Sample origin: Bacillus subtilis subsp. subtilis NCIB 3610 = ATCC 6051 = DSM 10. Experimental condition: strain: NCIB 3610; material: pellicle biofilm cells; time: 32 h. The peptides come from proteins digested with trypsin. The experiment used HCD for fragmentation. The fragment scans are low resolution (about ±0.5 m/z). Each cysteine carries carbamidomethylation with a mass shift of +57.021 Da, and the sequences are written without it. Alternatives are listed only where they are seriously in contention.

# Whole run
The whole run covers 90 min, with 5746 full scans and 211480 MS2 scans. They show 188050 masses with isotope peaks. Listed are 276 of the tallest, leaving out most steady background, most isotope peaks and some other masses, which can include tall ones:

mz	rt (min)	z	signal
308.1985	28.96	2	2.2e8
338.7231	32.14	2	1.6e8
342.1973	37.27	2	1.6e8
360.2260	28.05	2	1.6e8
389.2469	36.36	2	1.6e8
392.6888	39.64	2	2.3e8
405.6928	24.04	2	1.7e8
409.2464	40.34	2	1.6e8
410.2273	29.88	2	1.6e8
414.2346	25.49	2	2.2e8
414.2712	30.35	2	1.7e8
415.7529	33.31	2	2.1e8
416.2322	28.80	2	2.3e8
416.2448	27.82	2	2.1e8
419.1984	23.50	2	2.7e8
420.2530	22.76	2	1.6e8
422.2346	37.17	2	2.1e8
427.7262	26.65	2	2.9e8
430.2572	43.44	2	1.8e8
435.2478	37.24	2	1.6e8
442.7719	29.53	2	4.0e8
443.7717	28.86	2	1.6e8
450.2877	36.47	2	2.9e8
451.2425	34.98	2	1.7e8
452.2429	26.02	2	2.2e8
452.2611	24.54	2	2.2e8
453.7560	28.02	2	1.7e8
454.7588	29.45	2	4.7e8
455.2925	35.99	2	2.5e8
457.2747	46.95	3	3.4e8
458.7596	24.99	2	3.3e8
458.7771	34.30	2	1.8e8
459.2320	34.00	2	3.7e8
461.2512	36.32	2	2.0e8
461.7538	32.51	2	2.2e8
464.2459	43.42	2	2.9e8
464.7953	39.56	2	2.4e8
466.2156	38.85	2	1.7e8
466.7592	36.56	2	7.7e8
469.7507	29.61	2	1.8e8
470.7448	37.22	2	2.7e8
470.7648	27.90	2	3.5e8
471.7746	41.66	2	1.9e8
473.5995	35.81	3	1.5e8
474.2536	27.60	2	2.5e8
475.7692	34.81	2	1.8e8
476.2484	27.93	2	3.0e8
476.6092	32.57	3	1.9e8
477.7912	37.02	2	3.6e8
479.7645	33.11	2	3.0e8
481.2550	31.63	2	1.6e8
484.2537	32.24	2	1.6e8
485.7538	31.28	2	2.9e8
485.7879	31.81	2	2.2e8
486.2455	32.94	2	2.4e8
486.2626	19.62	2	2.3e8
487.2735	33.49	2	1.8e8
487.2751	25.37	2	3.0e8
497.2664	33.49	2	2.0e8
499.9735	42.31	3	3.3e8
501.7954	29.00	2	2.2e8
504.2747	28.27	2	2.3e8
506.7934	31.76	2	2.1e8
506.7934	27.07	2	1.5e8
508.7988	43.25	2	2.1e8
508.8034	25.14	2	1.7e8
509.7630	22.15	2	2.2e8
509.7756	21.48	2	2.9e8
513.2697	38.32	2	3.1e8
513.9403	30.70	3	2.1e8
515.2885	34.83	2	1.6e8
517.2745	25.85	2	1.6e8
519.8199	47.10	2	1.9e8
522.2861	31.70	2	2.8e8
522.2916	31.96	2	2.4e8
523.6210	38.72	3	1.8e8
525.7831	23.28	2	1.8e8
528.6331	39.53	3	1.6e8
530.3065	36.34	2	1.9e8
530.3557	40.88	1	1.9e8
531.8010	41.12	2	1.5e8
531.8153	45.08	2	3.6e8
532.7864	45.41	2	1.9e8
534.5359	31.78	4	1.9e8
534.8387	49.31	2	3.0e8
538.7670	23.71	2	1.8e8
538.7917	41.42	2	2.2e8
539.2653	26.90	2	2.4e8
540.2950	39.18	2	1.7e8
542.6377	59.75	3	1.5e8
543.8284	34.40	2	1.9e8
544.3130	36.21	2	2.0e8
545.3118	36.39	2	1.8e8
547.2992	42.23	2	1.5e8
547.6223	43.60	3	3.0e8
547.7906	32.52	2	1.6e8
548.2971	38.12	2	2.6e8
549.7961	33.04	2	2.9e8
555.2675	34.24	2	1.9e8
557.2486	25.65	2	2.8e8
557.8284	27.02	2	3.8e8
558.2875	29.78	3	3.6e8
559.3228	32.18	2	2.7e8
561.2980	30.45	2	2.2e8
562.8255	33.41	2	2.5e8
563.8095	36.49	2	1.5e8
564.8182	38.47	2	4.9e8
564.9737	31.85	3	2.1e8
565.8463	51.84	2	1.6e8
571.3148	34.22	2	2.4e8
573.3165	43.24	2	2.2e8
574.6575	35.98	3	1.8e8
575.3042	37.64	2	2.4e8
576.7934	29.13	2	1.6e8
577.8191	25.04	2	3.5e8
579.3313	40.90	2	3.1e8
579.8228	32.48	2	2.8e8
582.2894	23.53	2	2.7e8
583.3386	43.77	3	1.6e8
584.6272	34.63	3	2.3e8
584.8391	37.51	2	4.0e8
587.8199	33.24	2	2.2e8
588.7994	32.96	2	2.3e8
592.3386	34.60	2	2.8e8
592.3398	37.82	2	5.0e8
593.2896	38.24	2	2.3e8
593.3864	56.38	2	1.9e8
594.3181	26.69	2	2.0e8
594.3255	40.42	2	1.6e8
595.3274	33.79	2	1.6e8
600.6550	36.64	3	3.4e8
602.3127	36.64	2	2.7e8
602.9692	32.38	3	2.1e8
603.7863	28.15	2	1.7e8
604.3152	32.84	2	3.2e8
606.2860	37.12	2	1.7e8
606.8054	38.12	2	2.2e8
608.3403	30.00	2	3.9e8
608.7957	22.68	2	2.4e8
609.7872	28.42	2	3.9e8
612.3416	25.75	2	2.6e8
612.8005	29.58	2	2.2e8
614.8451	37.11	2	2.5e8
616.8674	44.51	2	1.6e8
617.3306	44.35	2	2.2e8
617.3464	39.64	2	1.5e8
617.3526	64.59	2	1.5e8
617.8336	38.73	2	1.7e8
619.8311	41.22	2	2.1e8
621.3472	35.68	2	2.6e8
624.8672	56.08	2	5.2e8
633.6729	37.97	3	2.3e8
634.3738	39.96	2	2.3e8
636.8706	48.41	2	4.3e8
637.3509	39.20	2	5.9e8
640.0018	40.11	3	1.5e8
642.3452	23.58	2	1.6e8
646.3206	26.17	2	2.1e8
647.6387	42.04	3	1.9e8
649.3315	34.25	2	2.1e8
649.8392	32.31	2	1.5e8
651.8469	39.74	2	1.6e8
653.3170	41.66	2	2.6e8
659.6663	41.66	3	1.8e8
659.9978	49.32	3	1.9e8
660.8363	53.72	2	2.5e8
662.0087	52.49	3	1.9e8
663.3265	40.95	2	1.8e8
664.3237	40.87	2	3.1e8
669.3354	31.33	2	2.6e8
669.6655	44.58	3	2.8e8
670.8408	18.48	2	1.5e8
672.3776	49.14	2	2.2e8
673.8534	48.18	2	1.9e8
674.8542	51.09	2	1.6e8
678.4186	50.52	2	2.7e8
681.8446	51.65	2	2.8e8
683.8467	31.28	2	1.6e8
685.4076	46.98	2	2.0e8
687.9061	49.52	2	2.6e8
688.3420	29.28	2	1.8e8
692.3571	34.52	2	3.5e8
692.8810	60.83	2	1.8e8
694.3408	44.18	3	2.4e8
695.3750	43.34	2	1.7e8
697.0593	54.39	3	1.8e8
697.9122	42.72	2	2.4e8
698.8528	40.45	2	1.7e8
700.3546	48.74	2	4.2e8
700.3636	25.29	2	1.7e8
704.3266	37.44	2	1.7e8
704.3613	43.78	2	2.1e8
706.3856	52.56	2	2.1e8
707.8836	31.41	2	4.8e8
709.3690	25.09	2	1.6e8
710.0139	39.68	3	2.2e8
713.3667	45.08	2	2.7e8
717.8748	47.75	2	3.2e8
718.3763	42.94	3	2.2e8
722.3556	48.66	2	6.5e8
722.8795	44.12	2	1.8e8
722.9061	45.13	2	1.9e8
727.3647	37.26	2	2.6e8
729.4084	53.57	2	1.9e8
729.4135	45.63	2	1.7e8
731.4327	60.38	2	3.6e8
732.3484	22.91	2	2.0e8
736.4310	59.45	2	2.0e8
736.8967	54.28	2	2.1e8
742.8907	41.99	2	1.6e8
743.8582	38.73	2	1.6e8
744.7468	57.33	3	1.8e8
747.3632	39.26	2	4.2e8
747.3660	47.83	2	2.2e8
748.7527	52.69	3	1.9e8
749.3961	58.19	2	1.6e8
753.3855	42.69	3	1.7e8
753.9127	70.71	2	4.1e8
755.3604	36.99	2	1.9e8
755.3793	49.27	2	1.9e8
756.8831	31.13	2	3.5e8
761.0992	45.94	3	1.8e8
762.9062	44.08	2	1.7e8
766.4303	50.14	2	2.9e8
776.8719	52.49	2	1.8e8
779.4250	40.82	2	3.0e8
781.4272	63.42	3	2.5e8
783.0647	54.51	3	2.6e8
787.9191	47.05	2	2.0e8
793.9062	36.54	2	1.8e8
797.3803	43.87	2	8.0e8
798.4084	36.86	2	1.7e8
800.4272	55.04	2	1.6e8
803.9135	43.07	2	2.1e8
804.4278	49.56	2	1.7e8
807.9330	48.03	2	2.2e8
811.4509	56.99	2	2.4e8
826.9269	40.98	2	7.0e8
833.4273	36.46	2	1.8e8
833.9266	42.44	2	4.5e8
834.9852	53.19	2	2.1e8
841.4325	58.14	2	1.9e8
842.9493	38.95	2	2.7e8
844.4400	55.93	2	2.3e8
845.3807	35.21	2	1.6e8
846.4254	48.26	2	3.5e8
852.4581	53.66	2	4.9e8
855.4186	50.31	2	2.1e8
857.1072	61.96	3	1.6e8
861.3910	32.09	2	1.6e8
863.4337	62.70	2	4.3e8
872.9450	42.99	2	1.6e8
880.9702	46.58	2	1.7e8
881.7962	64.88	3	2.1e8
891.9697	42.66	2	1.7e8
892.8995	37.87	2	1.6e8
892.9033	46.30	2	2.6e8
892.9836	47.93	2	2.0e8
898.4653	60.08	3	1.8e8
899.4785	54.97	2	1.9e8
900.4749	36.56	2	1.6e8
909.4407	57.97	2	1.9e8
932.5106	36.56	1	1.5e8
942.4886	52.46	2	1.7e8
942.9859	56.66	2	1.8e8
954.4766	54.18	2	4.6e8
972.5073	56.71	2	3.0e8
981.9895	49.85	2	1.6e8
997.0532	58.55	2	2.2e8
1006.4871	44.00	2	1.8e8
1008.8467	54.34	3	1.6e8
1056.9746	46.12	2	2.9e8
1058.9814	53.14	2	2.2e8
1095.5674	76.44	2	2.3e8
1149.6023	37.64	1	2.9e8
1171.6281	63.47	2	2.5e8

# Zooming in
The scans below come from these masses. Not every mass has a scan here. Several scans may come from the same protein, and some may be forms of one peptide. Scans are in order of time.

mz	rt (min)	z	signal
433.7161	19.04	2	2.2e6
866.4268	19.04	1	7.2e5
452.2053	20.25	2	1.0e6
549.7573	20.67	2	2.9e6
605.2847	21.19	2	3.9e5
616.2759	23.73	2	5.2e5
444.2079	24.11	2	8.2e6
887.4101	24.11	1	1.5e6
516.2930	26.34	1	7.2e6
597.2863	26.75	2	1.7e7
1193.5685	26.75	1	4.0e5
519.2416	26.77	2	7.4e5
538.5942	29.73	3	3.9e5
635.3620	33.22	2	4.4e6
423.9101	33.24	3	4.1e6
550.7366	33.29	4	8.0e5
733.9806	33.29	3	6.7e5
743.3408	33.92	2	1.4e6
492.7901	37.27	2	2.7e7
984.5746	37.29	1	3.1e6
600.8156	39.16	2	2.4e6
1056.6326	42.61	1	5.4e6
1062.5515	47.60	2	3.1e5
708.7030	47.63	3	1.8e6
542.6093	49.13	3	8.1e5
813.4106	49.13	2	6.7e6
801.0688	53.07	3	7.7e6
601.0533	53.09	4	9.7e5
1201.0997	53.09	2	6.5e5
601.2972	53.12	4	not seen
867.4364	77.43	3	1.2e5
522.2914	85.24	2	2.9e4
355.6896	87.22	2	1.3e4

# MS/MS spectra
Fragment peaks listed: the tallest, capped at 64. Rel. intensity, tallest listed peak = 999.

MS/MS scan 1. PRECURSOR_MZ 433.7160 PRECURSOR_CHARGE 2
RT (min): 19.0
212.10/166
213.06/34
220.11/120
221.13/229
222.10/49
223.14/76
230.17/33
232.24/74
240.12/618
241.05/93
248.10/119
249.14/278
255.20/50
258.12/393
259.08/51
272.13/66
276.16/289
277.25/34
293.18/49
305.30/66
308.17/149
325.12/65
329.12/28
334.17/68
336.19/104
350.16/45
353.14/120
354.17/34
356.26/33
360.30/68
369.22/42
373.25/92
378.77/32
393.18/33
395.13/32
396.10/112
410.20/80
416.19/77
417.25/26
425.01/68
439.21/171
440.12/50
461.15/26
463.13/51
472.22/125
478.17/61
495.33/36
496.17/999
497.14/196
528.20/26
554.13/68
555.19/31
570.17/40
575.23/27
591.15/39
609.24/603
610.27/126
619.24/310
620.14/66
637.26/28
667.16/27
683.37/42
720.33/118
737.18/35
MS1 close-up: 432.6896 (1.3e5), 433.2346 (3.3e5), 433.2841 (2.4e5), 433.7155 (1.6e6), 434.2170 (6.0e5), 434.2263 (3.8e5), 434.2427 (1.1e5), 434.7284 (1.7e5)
Assignments:
y2	276.16
y3	439.21
y4	496.17
y5	609.24
b2	258.12
b6	720.33
b2-H2O	240.12
b3-H2O	353.14
b4-H2O	410.20
a2	230.17
y3 isotope	440.12
y4 isotope	497.14
y5 isotope	610.27
Suggested sequence: EQLGYEK
Reliability: 99%
Close rivals: none found
From: Putative tRNA-binding protein YtpR (ytpR, O34943)

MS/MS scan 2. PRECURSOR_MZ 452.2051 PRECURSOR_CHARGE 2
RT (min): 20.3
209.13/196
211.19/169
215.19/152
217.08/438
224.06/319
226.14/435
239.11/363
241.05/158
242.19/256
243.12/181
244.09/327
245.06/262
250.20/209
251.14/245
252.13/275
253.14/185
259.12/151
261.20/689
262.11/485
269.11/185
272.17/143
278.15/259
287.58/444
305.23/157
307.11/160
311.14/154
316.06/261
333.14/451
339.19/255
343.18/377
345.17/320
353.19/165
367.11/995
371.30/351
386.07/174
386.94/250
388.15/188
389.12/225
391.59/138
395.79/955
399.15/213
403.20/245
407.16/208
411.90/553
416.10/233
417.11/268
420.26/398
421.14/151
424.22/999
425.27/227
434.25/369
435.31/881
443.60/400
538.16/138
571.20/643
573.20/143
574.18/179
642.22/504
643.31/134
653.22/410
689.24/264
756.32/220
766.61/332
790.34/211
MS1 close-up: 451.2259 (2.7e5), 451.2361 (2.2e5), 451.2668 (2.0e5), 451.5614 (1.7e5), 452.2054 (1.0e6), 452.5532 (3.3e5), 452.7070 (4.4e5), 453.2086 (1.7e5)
Assignments:
y2	261.20
y3	424.22
y4	571.20
y5	642.22
y6	756.32
b3	333.14
y3-NH3	407.16
b2-H2O	244.09
b3-NH3	316.06
a3	305.23
precursor-H2O++	443.60
y3 isotope	425.27
Suggested sequence: M(+15.99)NAFYNK
Reliability: 99%
Close rivals: none found
From: Putative tRNA-binding protein YtpR (ytpR, O34943)

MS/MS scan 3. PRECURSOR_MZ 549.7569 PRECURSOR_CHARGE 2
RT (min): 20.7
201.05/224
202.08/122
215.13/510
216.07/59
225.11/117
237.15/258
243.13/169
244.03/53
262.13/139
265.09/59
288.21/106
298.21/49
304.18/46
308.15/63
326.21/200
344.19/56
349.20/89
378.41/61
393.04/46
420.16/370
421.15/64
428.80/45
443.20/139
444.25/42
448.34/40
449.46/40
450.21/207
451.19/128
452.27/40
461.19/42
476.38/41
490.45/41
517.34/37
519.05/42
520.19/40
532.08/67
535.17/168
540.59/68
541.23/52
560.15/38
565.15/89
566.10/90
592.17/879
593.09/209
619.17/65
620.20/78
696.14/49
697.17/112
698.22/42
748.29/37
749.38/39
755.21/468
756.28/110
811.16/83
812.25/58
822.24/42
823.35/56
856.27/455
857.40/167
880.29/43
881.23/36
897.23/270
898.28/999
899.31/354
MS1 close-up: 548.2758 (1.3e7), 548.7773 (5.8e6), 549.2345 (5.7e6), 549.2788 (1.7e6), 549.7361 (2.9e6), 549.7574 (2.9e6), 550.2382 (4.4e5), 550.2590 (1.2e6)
Assignments:
y2	262.13
y3	349.20
y4	420.16
y5	535.17
y6	592.17
y7	755.21
y8	856.27
b2	243.13
b3	344.19
b2-H2O	225.11
b3-H2O	326.21
a2	215.13
y4 isotope	421.15
y6 isotope	593.09
y7 isotope	756.28
y8 isotope	857.40
Suggested sequence: ELTYGDASSR
Reliability: 99%
Close rivals: none found
From: Peroxide operon regulator (perR, P71086)

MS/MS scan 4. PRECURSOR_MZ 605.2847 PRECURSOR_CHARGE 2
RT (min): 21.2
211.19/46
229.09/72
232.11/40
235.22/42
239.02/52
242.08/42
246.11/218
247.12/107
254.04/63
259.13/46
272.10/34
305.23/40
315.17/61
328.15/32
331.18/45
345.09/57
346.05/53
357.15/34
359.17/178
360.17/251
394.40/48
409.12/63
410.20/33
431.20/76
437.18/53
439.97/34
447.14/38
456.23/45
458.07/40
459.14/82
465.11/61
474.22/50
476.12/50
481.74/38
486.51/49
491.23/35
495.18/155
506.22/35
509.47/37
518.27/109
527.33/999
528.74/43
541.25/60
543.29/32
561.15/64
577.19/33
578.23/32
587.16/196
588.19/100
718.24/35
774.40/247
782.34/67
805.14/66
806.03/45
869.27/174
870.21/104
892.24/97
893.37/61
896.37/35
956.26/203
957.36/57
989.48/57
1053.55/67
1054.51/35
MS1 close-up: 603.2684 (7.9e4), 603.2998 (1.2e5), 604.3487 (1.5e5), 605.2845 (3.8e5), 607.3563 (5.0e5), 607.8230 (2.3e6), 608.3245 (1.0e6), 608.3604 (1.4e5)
Assignments:
y3	305.23
y4	465.11
y7	782.34
y8	869.27
y9	956.26
y10++	527.33
b3	254.04
y4-H2O	447.14
y5-NH3	561.15
y10-H2O++	518.27
y8 isotope	870.21
y9 isotope	957.36
Suggested sequence: GVPSSGM(+15.99)ICSAK
Reliability: 99%
Close rivals: none found
From: Putative tRNA-binding protein YtpR (ytpR, O34943)

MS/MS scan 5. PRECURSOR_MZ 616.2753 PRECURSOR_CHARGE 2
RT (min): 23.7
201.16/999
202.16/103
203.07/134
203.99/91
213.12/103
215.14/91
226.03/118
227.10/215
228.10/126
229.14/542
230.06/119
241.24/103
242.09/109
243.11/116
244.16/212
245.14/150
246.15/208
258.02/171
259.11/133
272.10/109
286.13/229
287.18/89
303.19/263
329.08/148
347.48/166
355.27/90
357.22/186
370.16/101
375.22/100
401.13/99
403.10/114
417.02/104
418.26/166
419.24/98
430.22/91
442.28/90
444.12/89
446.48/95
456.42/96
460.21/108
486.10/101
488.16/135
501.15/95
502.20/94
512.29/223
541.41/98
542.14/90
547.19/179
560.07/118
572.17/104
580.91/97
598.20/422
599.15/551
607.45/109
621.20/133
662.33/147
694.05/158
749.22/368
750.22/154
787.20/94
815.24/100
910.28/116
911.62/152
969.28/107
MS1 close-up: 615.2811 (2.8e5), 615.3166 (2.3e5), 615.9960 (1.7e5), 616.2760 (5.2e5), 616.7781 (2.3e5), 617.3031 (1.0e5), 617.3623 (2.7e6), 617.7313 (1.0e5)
Assignments: -
Suggested sequence: unidentified

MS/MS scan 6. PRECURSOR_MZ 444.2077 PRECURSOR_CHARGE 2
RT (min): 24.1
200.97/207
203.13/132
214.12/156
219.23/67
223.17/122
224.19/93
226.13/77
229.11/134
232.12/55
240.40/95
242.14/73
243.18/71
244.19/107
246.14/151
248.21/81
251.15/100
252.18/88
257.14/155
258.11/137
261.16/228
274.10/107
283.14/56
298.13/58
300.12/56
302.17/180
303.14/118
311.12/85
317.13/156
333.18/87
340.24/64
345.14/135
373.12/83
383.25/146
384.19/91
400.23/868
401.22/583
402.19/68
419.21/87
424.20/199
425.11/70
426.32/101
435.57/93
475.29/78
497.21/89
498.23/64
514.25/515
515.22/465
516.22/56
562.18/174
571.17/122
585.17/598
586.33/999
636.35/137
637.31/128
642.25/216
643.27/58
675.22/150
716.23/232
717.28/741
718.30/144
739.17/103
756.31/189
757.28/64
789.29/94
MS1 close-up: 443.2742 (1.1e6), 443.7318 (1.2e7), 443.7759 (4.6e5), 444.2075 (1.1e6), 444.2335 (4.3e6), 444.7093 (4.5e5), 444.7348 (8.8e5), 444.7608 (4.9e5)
Compared with scan 2, the neutral mass is about 15.99 Da lighter. Shared peaks include scan 2's y2, y3, y4, y5 and y6. Shifted by that mass: scan 2's b3 to 317.13.
Assignments:
y2	261.16
y3	424.20
y4	571.17
y5	642.25
y6	756.31
b2	246.14
b3	317.13
b2-NH3	229.11
b3-NH3	300.12
y3 isotope	425.11
y5 isotope	643.27
y6 isotope	757.28
Suggested sequence: MNAFYNK
Reliability: 90%
Close rivals: none found
From: Putative tRNA-binding protein YtpR (ytpR, O34943)

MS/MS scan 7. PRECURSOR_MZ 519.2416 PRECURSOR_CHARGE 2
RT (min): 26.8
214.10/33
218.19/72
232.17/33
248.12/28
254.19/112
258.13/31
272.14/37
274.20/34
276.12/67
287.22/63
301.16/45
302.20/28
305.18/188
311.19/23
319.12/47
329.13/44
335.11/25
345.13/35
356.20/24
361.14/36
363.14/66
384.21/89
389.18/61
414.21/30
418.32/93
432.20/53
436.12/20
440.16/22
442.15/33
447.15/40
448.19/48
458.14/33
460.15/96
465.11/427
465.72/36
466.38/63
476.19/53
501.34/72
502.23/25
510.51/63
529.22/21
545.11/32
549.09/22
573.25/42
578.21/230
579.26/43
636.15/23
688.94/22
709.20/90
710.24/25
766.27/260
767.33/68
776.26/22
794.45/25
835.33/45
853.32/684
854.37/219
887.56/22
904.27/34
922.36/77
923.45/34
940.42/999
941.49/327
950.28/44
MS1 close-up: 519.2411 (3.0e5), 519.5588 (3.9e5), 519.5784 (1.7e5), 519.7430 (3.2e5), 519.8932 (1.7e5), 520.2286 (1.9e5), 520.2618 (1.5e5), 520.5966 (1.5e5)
Assignments:
y2	218.19
y3	305.18
y4	465.11
y5	578.21
y6	709.20
y7	766.27
y8	853.32
y9	940.42
b3	272.14
b4	329.13
b5	460.15
b6	573.25
y4-H2O	447.15
y4-NH3	448.19
y8-H2O	835.33
y8-H2O++	418.32
y9-H2O	922.36
b3-H2O	254.19
b5-H2O	442.15
a4	301.16
y5 isotope	579.26
y6 isotope	710.24
y7 isotope	767.33
y8 isotope	854.37
y9-H2O isotope	923.45
y9 isotope	941.49
Suggested sequence: PSSGMICSAK
Reliability: 99%
Close rivals: none found
From: Putative tRNA-binding protein YtpR (ytpR, O34943)

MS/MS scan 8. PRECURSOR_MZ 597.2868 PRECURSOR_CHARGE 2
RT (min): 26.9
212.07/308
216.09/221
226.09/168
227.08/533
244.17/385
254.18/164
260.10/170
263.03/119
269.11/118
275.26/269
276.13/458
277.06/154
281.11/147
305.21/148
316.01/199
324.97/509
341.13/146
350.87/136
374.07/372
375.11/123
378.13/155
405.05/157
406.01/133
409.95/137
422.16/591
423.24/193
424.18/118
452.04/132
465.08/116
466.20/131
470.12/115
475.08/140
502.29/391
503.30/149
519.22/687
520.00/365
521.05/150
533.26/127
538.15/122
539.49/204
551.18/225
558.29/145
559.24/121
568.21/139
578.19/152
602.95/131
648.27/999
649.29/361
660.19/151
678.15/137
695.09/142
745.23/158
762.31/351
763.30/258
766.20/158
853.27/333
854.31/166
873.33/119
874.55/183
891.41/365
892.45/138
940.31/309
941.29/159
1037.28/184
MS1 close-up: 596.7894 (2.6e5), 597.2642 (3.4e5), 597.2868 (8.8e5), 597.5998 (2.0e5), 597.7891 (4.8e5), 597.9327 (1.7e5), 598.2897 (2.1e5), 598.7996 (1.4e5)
Against scan 4, this peptide measures about 16.00 Da lighter. Shared peaks include that scan's b3, y3 and y4. Moved by the same mass, divided by the ion's charge: that scan's y7 to 766.20, y8 to 853.27, y9 to 940.31, y10++ to 519.22.
Assignments:
y3	305.21
y4	465.08
y5	578.19
y7	766.20
y8	853.27
y9	940.31
y10	1037.28
y10++	519.22
b3	254.18
b4	341.13
a3	226.09
y8 isotope	854.31
y9 isotope	941.29
Suggested sequence: GVPSSGMICSAK
Reliability: 90%
Close rivals: none found
From: Putative tRNA-binding protein YtpR (ytpR, O34943)

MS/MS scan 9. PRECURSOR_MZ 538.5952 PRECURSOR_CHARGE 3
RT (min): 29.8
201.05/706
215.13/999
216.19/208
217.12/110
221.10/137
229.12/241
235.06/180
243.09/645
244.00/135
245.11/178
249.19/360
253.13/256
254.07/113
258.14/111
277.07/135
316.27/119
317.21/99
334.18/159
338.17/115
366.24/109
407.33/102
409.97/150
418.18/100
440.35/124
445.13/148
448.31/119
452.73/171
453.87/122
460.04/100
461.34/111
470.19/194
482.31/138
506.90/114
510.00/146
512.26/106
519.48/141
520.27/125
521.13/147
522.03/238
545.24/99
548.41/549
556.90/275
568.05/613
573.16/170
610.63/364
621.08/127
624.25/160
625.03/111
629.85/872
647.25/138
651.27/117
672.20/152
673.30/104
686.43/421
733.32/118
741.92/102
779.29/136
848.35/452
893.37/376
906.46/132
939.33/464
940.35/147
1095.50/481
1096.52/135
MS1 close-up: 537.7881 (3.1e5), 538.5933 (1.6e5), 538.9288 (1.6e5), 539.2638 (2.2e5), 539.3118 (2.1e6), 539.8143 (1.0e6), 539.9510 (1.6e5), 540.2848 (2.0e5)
Assignments:
y4	522.03
y5	651.27
y6	779.29
y7	939.33
y7++	470.19
y9	1095.50
y9++	548.41
y10++	629.85
y11++	686.43
b2	243.09
b7++	418.18
b8++	482.31
y2-NH3	258.14
a2	215.13
b6++ or b3-H2O	338.17
y7 isotope	940.35
y9 isotope	1096.52
Suggested sequence: LEIYGVCQECSKK
Reliability: 99%
Close rivals: none found
From: Peroxide operon regulator (perR, P71086)

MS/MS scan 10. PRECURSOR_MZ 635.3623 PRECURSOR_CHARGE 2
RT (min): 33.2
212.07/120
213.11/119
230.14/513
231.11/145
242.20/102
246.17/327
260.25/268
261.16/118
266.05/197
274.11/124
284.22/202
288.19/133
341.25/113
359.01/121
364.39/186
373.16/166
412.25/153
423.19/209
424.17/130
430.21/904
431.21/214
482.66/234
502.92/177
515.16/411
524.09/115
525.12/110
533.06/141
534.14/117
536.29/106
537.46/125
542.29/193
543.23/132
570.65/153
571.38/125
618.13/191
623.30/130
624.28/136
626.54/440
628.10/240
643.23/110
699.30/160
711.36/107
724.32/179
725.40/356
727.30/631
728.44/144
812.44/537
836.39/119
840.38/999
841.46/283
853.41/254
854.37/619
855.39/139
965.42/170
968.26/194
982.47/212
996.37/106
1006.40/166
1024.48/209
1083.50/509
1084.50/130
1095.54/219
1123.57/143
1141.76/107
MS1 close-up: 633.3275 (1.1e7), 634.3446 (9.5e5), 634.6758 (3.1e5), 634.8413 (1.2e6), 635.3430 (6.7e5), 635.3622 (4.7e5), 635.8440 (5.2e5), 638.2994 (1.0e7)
Assignments:
y2	246.17
y4	430.21
b5	515.16
b7	727.30
b8	840.38
b10	1024.48
b11	1123.57
y4-H2O	412.25
y8-NH3	853.41
b10-H2O	1006.40
a7	699.30
a11	1095.54
precursor-H2O++	626.54
y4 isotope	431.21
b7 isotope	728.44
b8 isotope	841.46
Suggested sequence: ERGGDIVLPSVK
Reliability: 99%
Close rivals: none found
From: Probable flavodoxin 2 (ykuP, O34589)

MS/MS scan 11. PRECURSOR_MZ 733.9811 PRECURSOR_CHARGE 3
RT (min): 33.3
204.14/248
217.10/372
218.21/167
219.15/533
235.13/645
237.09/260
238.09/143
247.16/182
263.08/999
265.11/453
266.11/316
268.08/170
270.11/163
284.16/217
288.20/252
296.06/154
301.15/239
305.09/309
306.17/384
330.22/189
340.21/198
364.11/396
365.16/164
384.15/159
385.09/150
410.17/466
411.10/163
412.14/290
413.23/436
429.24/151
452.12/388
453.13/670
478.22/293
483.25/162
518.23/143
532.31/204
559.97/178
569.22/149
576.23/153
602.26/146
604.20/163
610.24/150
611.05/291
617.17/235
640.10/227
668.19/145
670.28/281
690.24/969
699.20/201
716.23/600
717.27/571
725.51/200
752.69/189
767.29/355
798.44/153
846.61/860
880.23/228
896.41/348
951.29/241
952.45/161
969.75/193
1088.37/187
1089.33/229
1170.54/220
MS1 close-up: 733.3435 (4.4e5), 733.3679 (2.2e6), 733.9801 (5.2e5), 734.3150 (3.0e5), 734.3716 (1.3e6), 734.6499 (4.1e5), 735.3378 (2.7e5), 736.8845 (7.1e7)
Assignments:
y2	204.14
y3	364.11
y4	478.22
y6	767.29
y6++	384.15
y7	880.23
y8	951.29
y9	1088.37
y14++	846.61
y16++	969.75
b2	263.08
b3	410.17
b5	610.24
a2	235.13
b3 isotope	411.10
y8 isotope	952.45
Suggested sequence: FDFVTSDHYHAICENCGK
Reliability: 99%
Close rivals: none found
From: Peroxide operon regulator (perR, P71086)

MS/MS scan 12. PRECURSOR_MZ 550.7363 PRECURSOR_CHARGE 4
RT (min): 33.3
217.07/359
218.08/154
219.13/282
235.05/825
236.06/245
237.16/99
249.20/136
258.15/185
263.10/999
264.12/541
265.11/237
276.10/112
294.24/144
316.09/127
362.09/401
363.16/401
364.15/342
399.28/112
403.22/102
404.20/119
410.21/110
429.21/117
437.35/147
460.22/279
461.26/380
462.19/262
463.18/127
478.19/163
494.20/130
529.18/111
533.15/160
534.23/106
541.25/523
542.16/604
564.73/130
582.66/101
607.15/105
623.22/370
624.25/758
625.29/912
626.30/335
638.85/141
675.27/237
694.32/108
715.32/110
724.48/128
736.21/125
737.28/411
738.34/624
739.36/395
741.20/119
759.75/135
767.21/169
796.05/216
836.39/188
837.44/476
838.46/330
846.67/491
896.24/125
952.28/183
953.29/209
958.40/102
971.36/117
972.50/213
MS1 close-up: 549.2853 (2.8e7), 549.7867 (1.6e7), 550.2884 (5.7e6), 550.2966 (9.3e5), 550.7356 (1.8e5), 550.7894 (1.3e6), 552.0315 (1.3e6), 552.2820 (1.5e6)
The same neutral mass as scan 11, at another charge and at about the same time. Recurring here: that scan's b2, b3, y4, y6 and y14++.
Assignments:
y4	478.19
y5	607.15
y6	767.21
y13++	796.05
y14++	846.67
y14+++	564.73
y15++	896.24
b2	263.10
b3	410.21
b10++	625.29
y4-H2O	460.22
a2	235.05
Suggested sequence: FDFVTSDHYHAICENCGK
Reliability: 99%
Close rivals: none found
From: Peroxide operon regulator (perR, P71086)

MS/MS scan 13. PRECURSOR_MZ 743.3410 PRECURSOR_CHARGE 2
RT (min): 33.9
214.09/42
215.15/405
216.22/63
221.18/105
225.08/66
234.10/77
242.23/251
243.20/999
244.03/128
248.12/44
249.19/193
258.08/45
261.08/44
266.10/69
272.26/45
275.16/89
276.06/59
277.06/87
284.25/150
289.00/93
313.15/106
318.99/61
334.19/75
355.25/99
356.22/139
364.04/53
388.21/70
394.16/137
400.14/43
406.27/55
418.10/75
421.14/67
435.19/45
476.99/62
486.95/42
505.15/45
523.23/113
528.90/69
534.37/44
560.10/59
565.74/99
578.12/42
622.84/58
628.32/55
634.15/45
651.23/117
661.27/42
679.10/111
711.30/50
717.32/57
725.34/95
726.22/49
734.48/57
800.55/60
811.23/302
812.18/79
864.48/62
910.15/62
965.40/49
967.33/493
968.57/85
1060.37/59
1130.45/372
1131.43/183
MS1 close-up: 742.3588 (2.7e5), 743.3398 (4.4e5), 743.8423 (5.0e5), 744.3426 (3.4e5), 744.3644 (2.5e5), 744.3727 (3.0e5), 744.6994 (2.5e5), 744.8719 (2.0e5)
Relative to scan 9, the neutral mass is about 128.10 Da lighter. Shared peaks include that scan's b2. Moved by the same mass, divided by the ion's charge: that scan's y4 to 394.16 (y3 here), y5 to 523.23 (y4 here), y6 to 651.23 (y5 here), y7 to 811.23 (y6 here), y7++ to 406.27 (y6++ here).
Assignments:
y2	234.10
y3	394.16
y4	523.23
y5	651.23
y6	811.23
y6++	406.27
y8	967.33
y9	1130.45
y9++	565.74
b2	243.20
b3	356.22
y4-H2O	505.15
y5-NH3	634.15
b2-H2O	225.08
a2	215.15
precursor-H2O++	734.48
y6 isotope	812.18
y9 isotope	1131.43
Suggested sequence: LEIYGVCQECSK
Reliability: 99%
Close rivals: none found
From: Peroxide operon regulator (perR, P71086)

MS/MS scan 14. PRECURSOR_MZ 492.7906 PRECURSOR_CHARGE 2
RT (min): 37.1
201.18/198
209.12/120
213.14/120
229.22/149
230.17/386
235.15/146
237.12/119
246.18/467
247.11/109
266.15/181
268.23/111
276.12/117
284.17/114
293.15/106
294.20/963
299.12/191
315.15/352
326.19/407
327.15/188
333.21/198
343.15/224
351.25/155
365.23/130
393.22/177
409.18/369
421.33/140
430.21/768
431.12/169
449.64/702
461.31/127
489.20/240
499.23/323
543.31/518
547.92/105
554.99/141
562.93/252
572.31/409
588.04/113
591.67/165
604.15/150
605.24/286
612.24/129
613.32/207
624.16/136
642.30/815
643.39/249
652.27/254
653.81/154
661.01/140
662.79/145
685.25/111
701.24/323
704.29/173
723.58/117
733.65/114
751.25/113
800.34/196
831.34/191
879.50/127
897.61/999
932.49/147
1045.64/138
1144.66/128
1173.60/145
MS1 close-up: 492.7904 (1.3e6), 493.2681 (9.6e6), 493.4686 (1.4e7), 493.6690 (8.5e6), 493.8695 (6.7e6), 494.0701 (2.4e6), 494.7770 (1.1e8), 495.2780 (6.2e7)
Against scan 10, the neutral mass is about 285.14 Da lighter. Recurring here: that scan's y2 and y4. Shifted by that mass: scan 10's b5 to 230.17 (b3 here).
Assignments:
y2	246.18
y3	333.21
y4	430.21
y5	543.31
y6	642.30
b3	230.17
b4	343.15
b7	652.27
a4 or y3-H2O	315.15
y4 isotope	431.12
y6 isotope	643.39
Suggested sequence: GGDIVLPSVK
Reliability: 99%
Close rivals: none found
From: Probable flavodoxin 2 (ykuP, O34589)

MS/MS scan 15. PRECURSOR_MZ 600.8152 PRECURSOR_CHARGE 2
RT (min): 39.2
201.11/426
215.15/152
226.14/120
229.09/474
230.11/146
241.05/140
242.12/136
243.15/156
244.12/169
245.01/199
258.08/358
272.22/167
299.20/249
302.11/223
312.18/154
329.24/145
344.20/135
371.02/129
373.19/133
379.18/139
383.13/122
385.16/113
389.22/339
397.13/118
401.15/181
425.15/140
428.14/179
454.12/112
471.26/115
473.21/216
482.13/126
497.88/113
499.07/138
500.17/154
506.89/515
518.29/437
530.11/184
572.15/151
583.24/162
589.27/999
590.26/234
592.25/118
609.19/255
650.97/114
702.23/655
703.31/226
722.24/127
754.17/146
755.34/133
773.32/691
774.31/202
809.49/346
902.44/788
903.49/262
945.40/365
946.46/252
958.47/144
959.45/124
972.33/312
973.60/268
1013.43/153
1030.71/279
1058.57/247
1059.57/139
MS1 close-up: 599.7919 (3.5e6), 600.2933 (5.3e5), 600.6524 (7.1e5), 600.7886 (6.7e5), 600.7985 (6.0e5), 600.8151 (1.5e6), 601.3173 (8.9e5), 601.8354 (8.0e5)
Assignments:
y3	389.22
y4	518.29
y5	589.27
y6	702.23
y7	773.32
y8	902.44
b3	299.20
b4	428.14
a5	471.26
y5 isotope	590.26
y6 isotope	703.31
y7 isotope	774.31
y8 isotope	903.49
Suggested sequence: GLQEALAEVDR
Reliability: 99%
Close rivals: none found
From: Probable flavodoxin 2 (ykuP, O34589)

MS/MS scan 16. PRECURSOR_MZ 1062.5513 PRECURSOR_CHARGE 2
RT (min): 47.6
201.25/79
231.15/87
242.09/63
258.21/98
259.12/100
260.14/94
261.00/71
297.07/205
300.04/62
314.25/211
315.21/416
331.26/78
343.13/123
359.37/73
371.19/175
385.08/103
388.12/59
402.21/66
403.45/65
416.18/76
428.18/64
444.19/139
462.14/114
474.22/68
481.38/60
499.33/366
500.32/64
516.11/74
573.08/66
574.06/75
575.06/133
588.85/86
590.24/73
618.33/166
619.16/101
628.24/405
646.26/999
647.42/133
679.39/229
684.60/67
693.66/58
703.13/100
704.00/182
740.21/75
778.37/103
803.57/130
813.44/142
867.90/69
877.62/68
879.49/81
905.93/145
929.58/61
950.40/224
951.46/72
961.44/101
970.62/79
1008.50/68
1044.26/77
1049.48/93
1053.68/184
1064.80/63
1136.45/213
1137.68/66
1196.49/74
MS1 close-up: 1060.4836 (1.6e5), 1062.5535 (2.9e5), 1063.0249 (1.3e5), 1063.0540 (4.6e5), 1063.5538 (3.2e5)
Assignments:
y3	402.21
y5	679.39
y6	778.37
y7	879.49
y8	950.40
y9	1049.48
y10	1136.45
y14++	813.44
y15++	877.62
y16++	905.93
b3	314.25
b4	371.19
b5	499.33
b6	646.26
y3-NH3	385.08
b5-H2O	481.38
b6-H2O	628.24
a4	343.13
a6	618.33
precursor-H2O++	1053.68
b5 isotope	500.32
b6 isotope	647.42
y8 isotope	951.46
Suggested sequence: ALEGKFPNMSVATVYNNLR
Reliability: 99%
Close rivals: none found
From: Peroxide operon regulator (perR, P71086)

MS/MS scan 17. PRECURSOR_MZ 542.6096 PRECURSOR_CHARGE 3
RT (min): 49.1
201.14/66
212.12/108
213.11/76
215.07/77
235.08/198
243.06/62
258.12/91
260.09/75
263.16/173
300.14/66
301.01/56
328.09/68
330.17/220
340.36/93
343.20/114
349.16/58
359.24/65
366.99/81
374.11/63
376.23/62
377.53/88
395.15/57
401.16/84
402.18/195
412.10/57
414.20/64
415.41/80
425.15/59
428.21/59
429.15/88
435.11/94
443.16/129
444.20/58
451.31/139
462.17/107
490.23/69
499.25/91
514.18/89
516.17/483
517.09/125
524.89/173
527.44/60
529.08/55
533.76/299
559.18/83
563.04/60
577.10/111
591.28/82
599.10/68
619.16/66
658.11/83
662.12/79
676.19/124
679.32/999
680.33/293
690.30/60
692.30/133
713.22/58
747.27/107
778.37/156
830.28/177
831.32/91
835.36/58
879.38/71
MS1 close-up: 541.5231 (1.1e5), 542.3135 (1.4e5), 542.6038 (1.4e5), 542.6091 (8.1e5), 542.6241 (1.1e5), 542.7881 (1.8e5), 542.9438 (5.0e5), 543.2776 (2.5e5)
Compared with scan 16, the neutral mass is about 498.28 Da lighter. The peaks in common include scan 16's y3, y5, y6 and y7.
Assignments:
y3	402.18
y4	516.17
y5	679.32
y5++	340.36
y6	778.37
y7	879.38
b3	359.24
b4	490.23
b5	577.10
b6	676.19
b7	747.27
b7++	374.11
b5-H2O	559.18
b8-H2O	830.28
a4	462.17
y4 isotope	517.09
y5 isotope	680.33
b8-H2O isotope	831.32
Suggested sequence: FPNMSVATVYNNLR
Reliability: 99%
Close rivals: none found
From: Peroxide operon regulator (perR, P71086)

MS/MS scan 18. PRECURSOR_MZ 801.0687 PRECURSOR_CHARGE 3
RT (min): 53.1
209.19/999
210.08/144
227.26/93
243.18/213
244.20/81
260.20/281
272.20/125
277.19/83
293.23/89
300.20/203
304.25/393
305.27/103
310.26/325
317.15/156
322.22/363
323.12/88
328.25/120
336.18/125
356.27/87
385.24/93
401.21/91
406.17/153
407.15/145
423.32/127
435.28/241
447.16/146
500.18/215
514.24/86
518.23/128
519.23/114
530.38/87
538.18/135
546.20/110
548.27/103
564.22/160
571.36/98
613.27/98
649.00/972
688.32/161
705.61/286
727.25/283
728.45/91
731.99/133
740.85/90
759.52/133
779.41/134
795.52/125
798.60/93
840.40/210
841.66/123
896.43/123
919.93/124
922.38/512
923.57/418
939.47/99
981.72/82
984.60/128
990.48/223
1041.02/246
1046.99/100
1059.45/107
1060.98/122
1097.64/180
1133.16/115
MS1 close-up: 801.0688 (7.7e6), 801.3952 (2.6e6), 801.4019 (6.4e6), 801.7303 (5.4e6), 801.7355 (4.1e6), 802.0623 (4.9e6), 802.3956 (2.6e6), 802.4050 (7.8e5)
Assignments:
y2	310.26
y3	423.32
y4	538.18
y8	922.38
y9	1059.45
y9++	530.38
b2	209.19
b3	322.22
b4	435.28
b5	564.22
b6	727.25
b7	840.40
b8	939.47
y3-NH3	406.17
b3-H2O	304.25
b5-H2O	546.20
Suggested sequence: HAILEYLVNSMAHPTADDIYK
Reliability: 99%
Close rivals: none found
From: Peroxide operon regulator (perR, P71086)

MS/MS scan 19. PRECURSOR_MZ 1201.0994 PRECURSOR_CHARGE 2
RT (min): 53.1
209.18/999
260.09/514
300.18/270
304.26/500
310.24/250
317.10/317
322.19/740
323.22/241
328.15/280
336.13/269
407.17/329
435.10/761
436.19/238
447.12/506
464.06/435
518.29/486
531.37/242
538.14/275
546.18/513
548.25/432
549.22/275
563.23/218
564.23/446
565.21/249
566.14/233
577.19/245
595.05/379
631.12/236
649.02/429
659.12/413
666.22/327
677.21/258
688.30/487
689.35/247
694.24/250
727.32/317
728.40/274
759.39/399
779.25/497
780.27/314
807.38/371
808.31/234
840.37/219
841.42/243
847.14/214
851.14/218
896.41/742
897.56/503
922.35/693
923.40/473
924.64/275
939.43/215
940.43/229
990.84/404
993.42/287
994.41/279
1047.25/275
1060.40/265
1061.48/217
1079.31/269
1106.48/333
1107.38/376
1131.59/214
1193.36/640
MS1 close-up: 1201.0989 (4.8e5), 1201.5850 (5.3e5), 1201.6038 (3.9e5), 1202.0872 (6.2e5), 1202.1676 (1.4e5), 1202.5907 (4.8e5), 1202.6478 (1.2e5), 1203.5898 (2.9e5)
Same neutral mass as scan 18, at another charge and at about the same time. Shared peaks include that scan's b4, b5, b6, b7, b8, y2, y4 and y8.
Assignments:
y2	310.24
y4	538.14
y8	922.35
b2	209.18
b3	322.19
b4	435.10
b5	564.23
b6	727.32
b7	840.37
b8	939.43
b5-H2O	546.18
b4 isotope	436.19
y8 isotope	923.40
Suggested sequence: HAILEYLVNSMAHPTADDIYK
Reliability: 99%
Close rivals: none found
From: Peroxide operon regulator (perR, P71086)

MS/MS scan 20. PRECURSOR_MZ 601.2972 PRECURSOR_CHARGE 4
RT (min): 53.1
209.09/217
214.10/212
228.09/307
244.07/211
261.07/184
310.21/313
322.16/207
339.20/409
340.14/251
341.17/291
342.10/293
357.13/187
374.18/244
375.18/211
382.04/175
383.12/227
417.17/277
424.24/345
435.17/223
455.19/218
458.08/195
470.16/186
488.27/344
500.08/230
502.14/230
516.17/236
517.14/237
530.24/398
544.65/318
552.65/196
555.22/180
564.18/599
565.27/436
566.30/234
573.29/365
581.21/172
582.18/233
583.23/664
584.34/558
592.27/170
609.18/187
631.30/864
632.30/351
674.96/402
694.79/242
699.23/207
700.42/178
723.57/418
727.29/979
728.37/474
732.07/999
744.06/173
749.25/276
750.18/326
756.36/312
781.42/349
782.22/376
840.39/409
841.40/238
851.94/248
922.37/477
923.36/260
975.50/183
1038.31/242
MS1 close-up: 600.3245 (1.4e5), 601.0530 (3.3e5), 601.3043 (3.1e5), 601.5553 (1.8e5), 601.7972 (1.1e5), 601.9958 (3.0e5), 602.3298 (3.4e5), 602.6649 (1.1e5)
Relative to scan 18, the neutral mass is about 0.98 Da heavier. Shared peaks include scan 18's b3, b4, b5, b6, b7, y2, y8 and y9++.
Assignments:
y2	310.21
y8	922.37
y9++	530.24
y11++	631.30
y12++	674.96
y14++	782.22
b2	209.09
b3	322.16
b4	435.17
b5	564.18
b6	727.29
b7	840.39
b8++	470.16
y17-H2O++	975.50
b4-H2O	417.17
b6 isotope	728.37
b7 isotope	841.40
y8 isotope	923.36
Suggested sequence: HAILEYLVN(+0.98)SMAHPTADDIYK
Reliability: 90%
Close rivals: HAILEYLVNSMAHPTADDIYK isolated at M+1 (confidence 5%)
From: Peroxide operon regulator (perR, P71086)

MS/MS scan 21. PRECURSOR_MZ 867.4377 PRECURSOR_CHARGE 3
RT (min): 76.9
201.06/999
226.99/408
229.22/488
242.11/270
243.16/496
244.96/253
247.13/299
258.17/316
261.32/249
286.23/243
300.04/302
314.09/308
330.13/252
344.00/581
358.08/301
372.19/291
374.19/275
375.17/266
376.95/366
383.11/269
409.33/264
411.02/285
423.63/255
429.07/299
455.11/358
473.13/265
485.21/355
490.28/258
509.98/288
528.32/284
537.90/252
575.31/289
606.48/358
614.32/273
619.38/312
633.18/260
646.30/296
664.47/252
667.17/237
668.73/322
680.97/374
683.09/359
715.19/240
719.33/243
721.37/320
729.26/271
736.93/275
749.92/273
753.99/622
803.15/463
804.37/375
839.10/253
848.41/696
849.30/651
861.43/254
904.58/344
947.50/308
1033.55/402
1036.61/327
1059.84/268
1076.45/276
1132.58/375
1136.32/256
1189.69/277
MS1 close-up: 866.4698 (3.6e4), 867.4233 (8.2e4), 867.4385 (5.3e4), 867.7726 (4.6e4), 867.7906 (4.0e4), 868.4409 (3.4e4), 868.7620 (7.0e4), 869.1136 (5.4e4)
Assignments: -
Suggested sequence: no reliable match

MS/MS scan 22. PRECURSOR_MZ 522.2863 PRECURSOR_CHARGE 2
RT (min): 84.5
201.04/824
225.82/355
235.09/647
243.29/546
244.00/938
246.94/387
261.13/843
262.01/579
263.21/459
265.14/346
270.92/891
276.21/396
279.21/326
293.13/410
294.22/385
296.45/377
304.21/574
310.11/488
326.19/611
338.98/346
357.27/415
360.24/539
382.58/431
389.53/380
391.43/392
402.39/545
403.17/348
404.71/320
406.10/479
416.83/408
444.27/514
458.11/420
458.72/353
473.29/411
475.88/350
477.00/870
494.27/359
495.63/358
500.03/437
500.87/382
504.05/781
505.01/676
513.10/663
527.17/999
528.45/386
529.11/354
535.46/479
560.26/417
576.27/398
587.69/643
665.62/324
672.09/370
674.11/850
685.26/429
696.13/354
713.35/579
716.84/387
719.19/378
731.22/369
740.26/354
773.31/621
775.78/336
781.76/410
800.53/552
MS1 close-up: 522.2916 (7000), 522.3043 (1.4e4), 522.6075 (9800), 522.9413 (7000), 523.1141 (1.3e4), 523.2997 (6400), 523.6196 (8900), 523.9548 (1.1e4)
Assignments: -
Suggested sequence: unidentified

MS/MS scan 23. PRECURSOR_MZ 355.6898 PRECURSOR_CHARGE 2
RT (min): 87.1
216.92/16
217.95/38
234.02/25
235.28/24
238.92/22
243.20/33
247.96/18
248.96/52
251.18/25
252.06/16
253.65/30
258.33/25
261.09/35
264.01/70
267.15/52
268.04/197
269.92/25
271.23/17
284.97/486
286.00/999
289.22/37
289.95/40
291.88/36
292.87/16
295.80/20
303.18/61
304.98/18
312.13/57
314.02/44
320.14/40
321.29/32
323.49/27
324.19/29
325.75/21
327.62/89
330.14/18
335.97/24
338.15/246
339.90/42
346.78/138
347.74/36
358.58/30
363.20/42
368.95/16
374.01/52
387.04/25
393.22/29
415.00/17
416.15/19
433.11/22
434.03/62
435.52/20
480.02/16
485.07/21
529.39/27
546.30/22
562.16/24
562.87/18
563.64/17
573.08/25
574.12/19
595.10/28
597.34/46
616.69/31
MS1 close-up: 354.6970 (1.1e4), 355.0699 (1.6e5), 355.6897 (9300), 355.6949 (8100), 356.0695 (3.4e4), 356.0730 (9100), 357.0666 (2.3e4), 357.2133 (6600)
Assignments: -
Suggested sequence: unknown

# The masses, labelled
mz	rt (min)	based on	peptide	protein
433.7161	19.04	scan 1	EQLGYEK	ytpR
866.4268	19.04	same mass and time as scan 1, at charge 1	EQLGYEK	ytpR
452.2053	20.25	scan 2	M(+15.99)NAFYNK	ytpR
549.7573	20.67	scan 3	ELTYGDASSR	perR
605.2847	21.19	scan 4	GVPSSGM(+15.99)ICSAK	ytpR
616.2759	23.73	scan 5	unassigned	-
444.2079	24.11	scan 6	MNAFYNK	ytpR
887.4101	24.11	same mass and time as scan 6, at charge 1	MNAFYNK	ytpR
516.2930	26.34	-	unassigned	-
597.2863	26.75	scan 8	GVPSSGMICSAK	ytpR
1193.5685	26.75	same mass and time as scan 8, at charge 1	GVPSSGMICSAK	ytpR
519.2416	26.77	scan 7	PSSGMICSAK	ytpR
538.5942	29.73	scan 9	LEIYGVCQECSKK	perR
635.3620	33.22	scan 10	ERGGDIVLPSVK	ykuP
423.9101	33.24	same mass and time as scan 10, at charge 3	ERGGDIVLPSVK	ykuP
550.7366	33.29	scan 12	FDFVTSDHYHAICENCGK	perR
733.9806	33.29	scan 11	FDFVTSDHYHAICENCGK	perR
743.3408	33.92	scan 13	LEIYGVCQECSK	perR
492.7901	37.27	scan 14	GGDIVLPSVK	ykuP
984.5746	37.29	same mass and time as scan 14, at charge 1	GGDIVLPSVK	ykuP
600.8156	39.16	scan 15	GLQEALAEVDR	ykuP
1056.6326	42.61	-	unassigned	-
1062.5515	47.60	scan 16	ALEGKFPNMSVATVYNNLR	perR
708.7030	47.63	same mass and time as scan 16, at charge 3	ALEGKFPNMSVATVYNNLR	perR
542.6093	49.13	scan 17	FPNMSVATVYNNLR	perR
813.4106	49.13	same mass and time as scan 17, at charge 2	FPNMSVATVYNNLR	perR
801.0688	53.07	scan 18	HAILEYLVNSMAHPTADDIYK	perR
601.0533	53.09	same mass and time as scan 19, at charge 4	HAILEYLVNSMAHPTADDIYK	perR
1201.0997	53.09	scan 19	HAILEYLVNSMAHPTADDIYK	perR
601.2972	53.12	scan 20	HAILEYLVN(+0.98)SMAHPTADDIYK	perR
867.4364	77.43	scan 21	unassigned	-
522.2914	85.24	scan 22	unassigned	-
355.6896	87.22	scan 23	unassigned	-

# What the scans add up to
- Scans 1, 2, 4, 6, 7 and 8: 4 peptides of Putative tRNA-binding protein YtpR (ytpR, O34943). These scans cover residues 1-7, 24-30 and 162-173 of its 201 residues.
- Scans 3, 9, 11, 12, 13, 16, 17, 18, 19 and 20: 7 peptides of Peroxide operon regulator (perR, P71086). These scans cover residues 25-64, 74-101 and 130-142 of its 145 residues.
- Scans 10, 14 and 15: 3 peptides of Probable flavodoxin 2 (ykuP, O34589). These scans cover residues 25-35 and 112-123 of its 151 residues.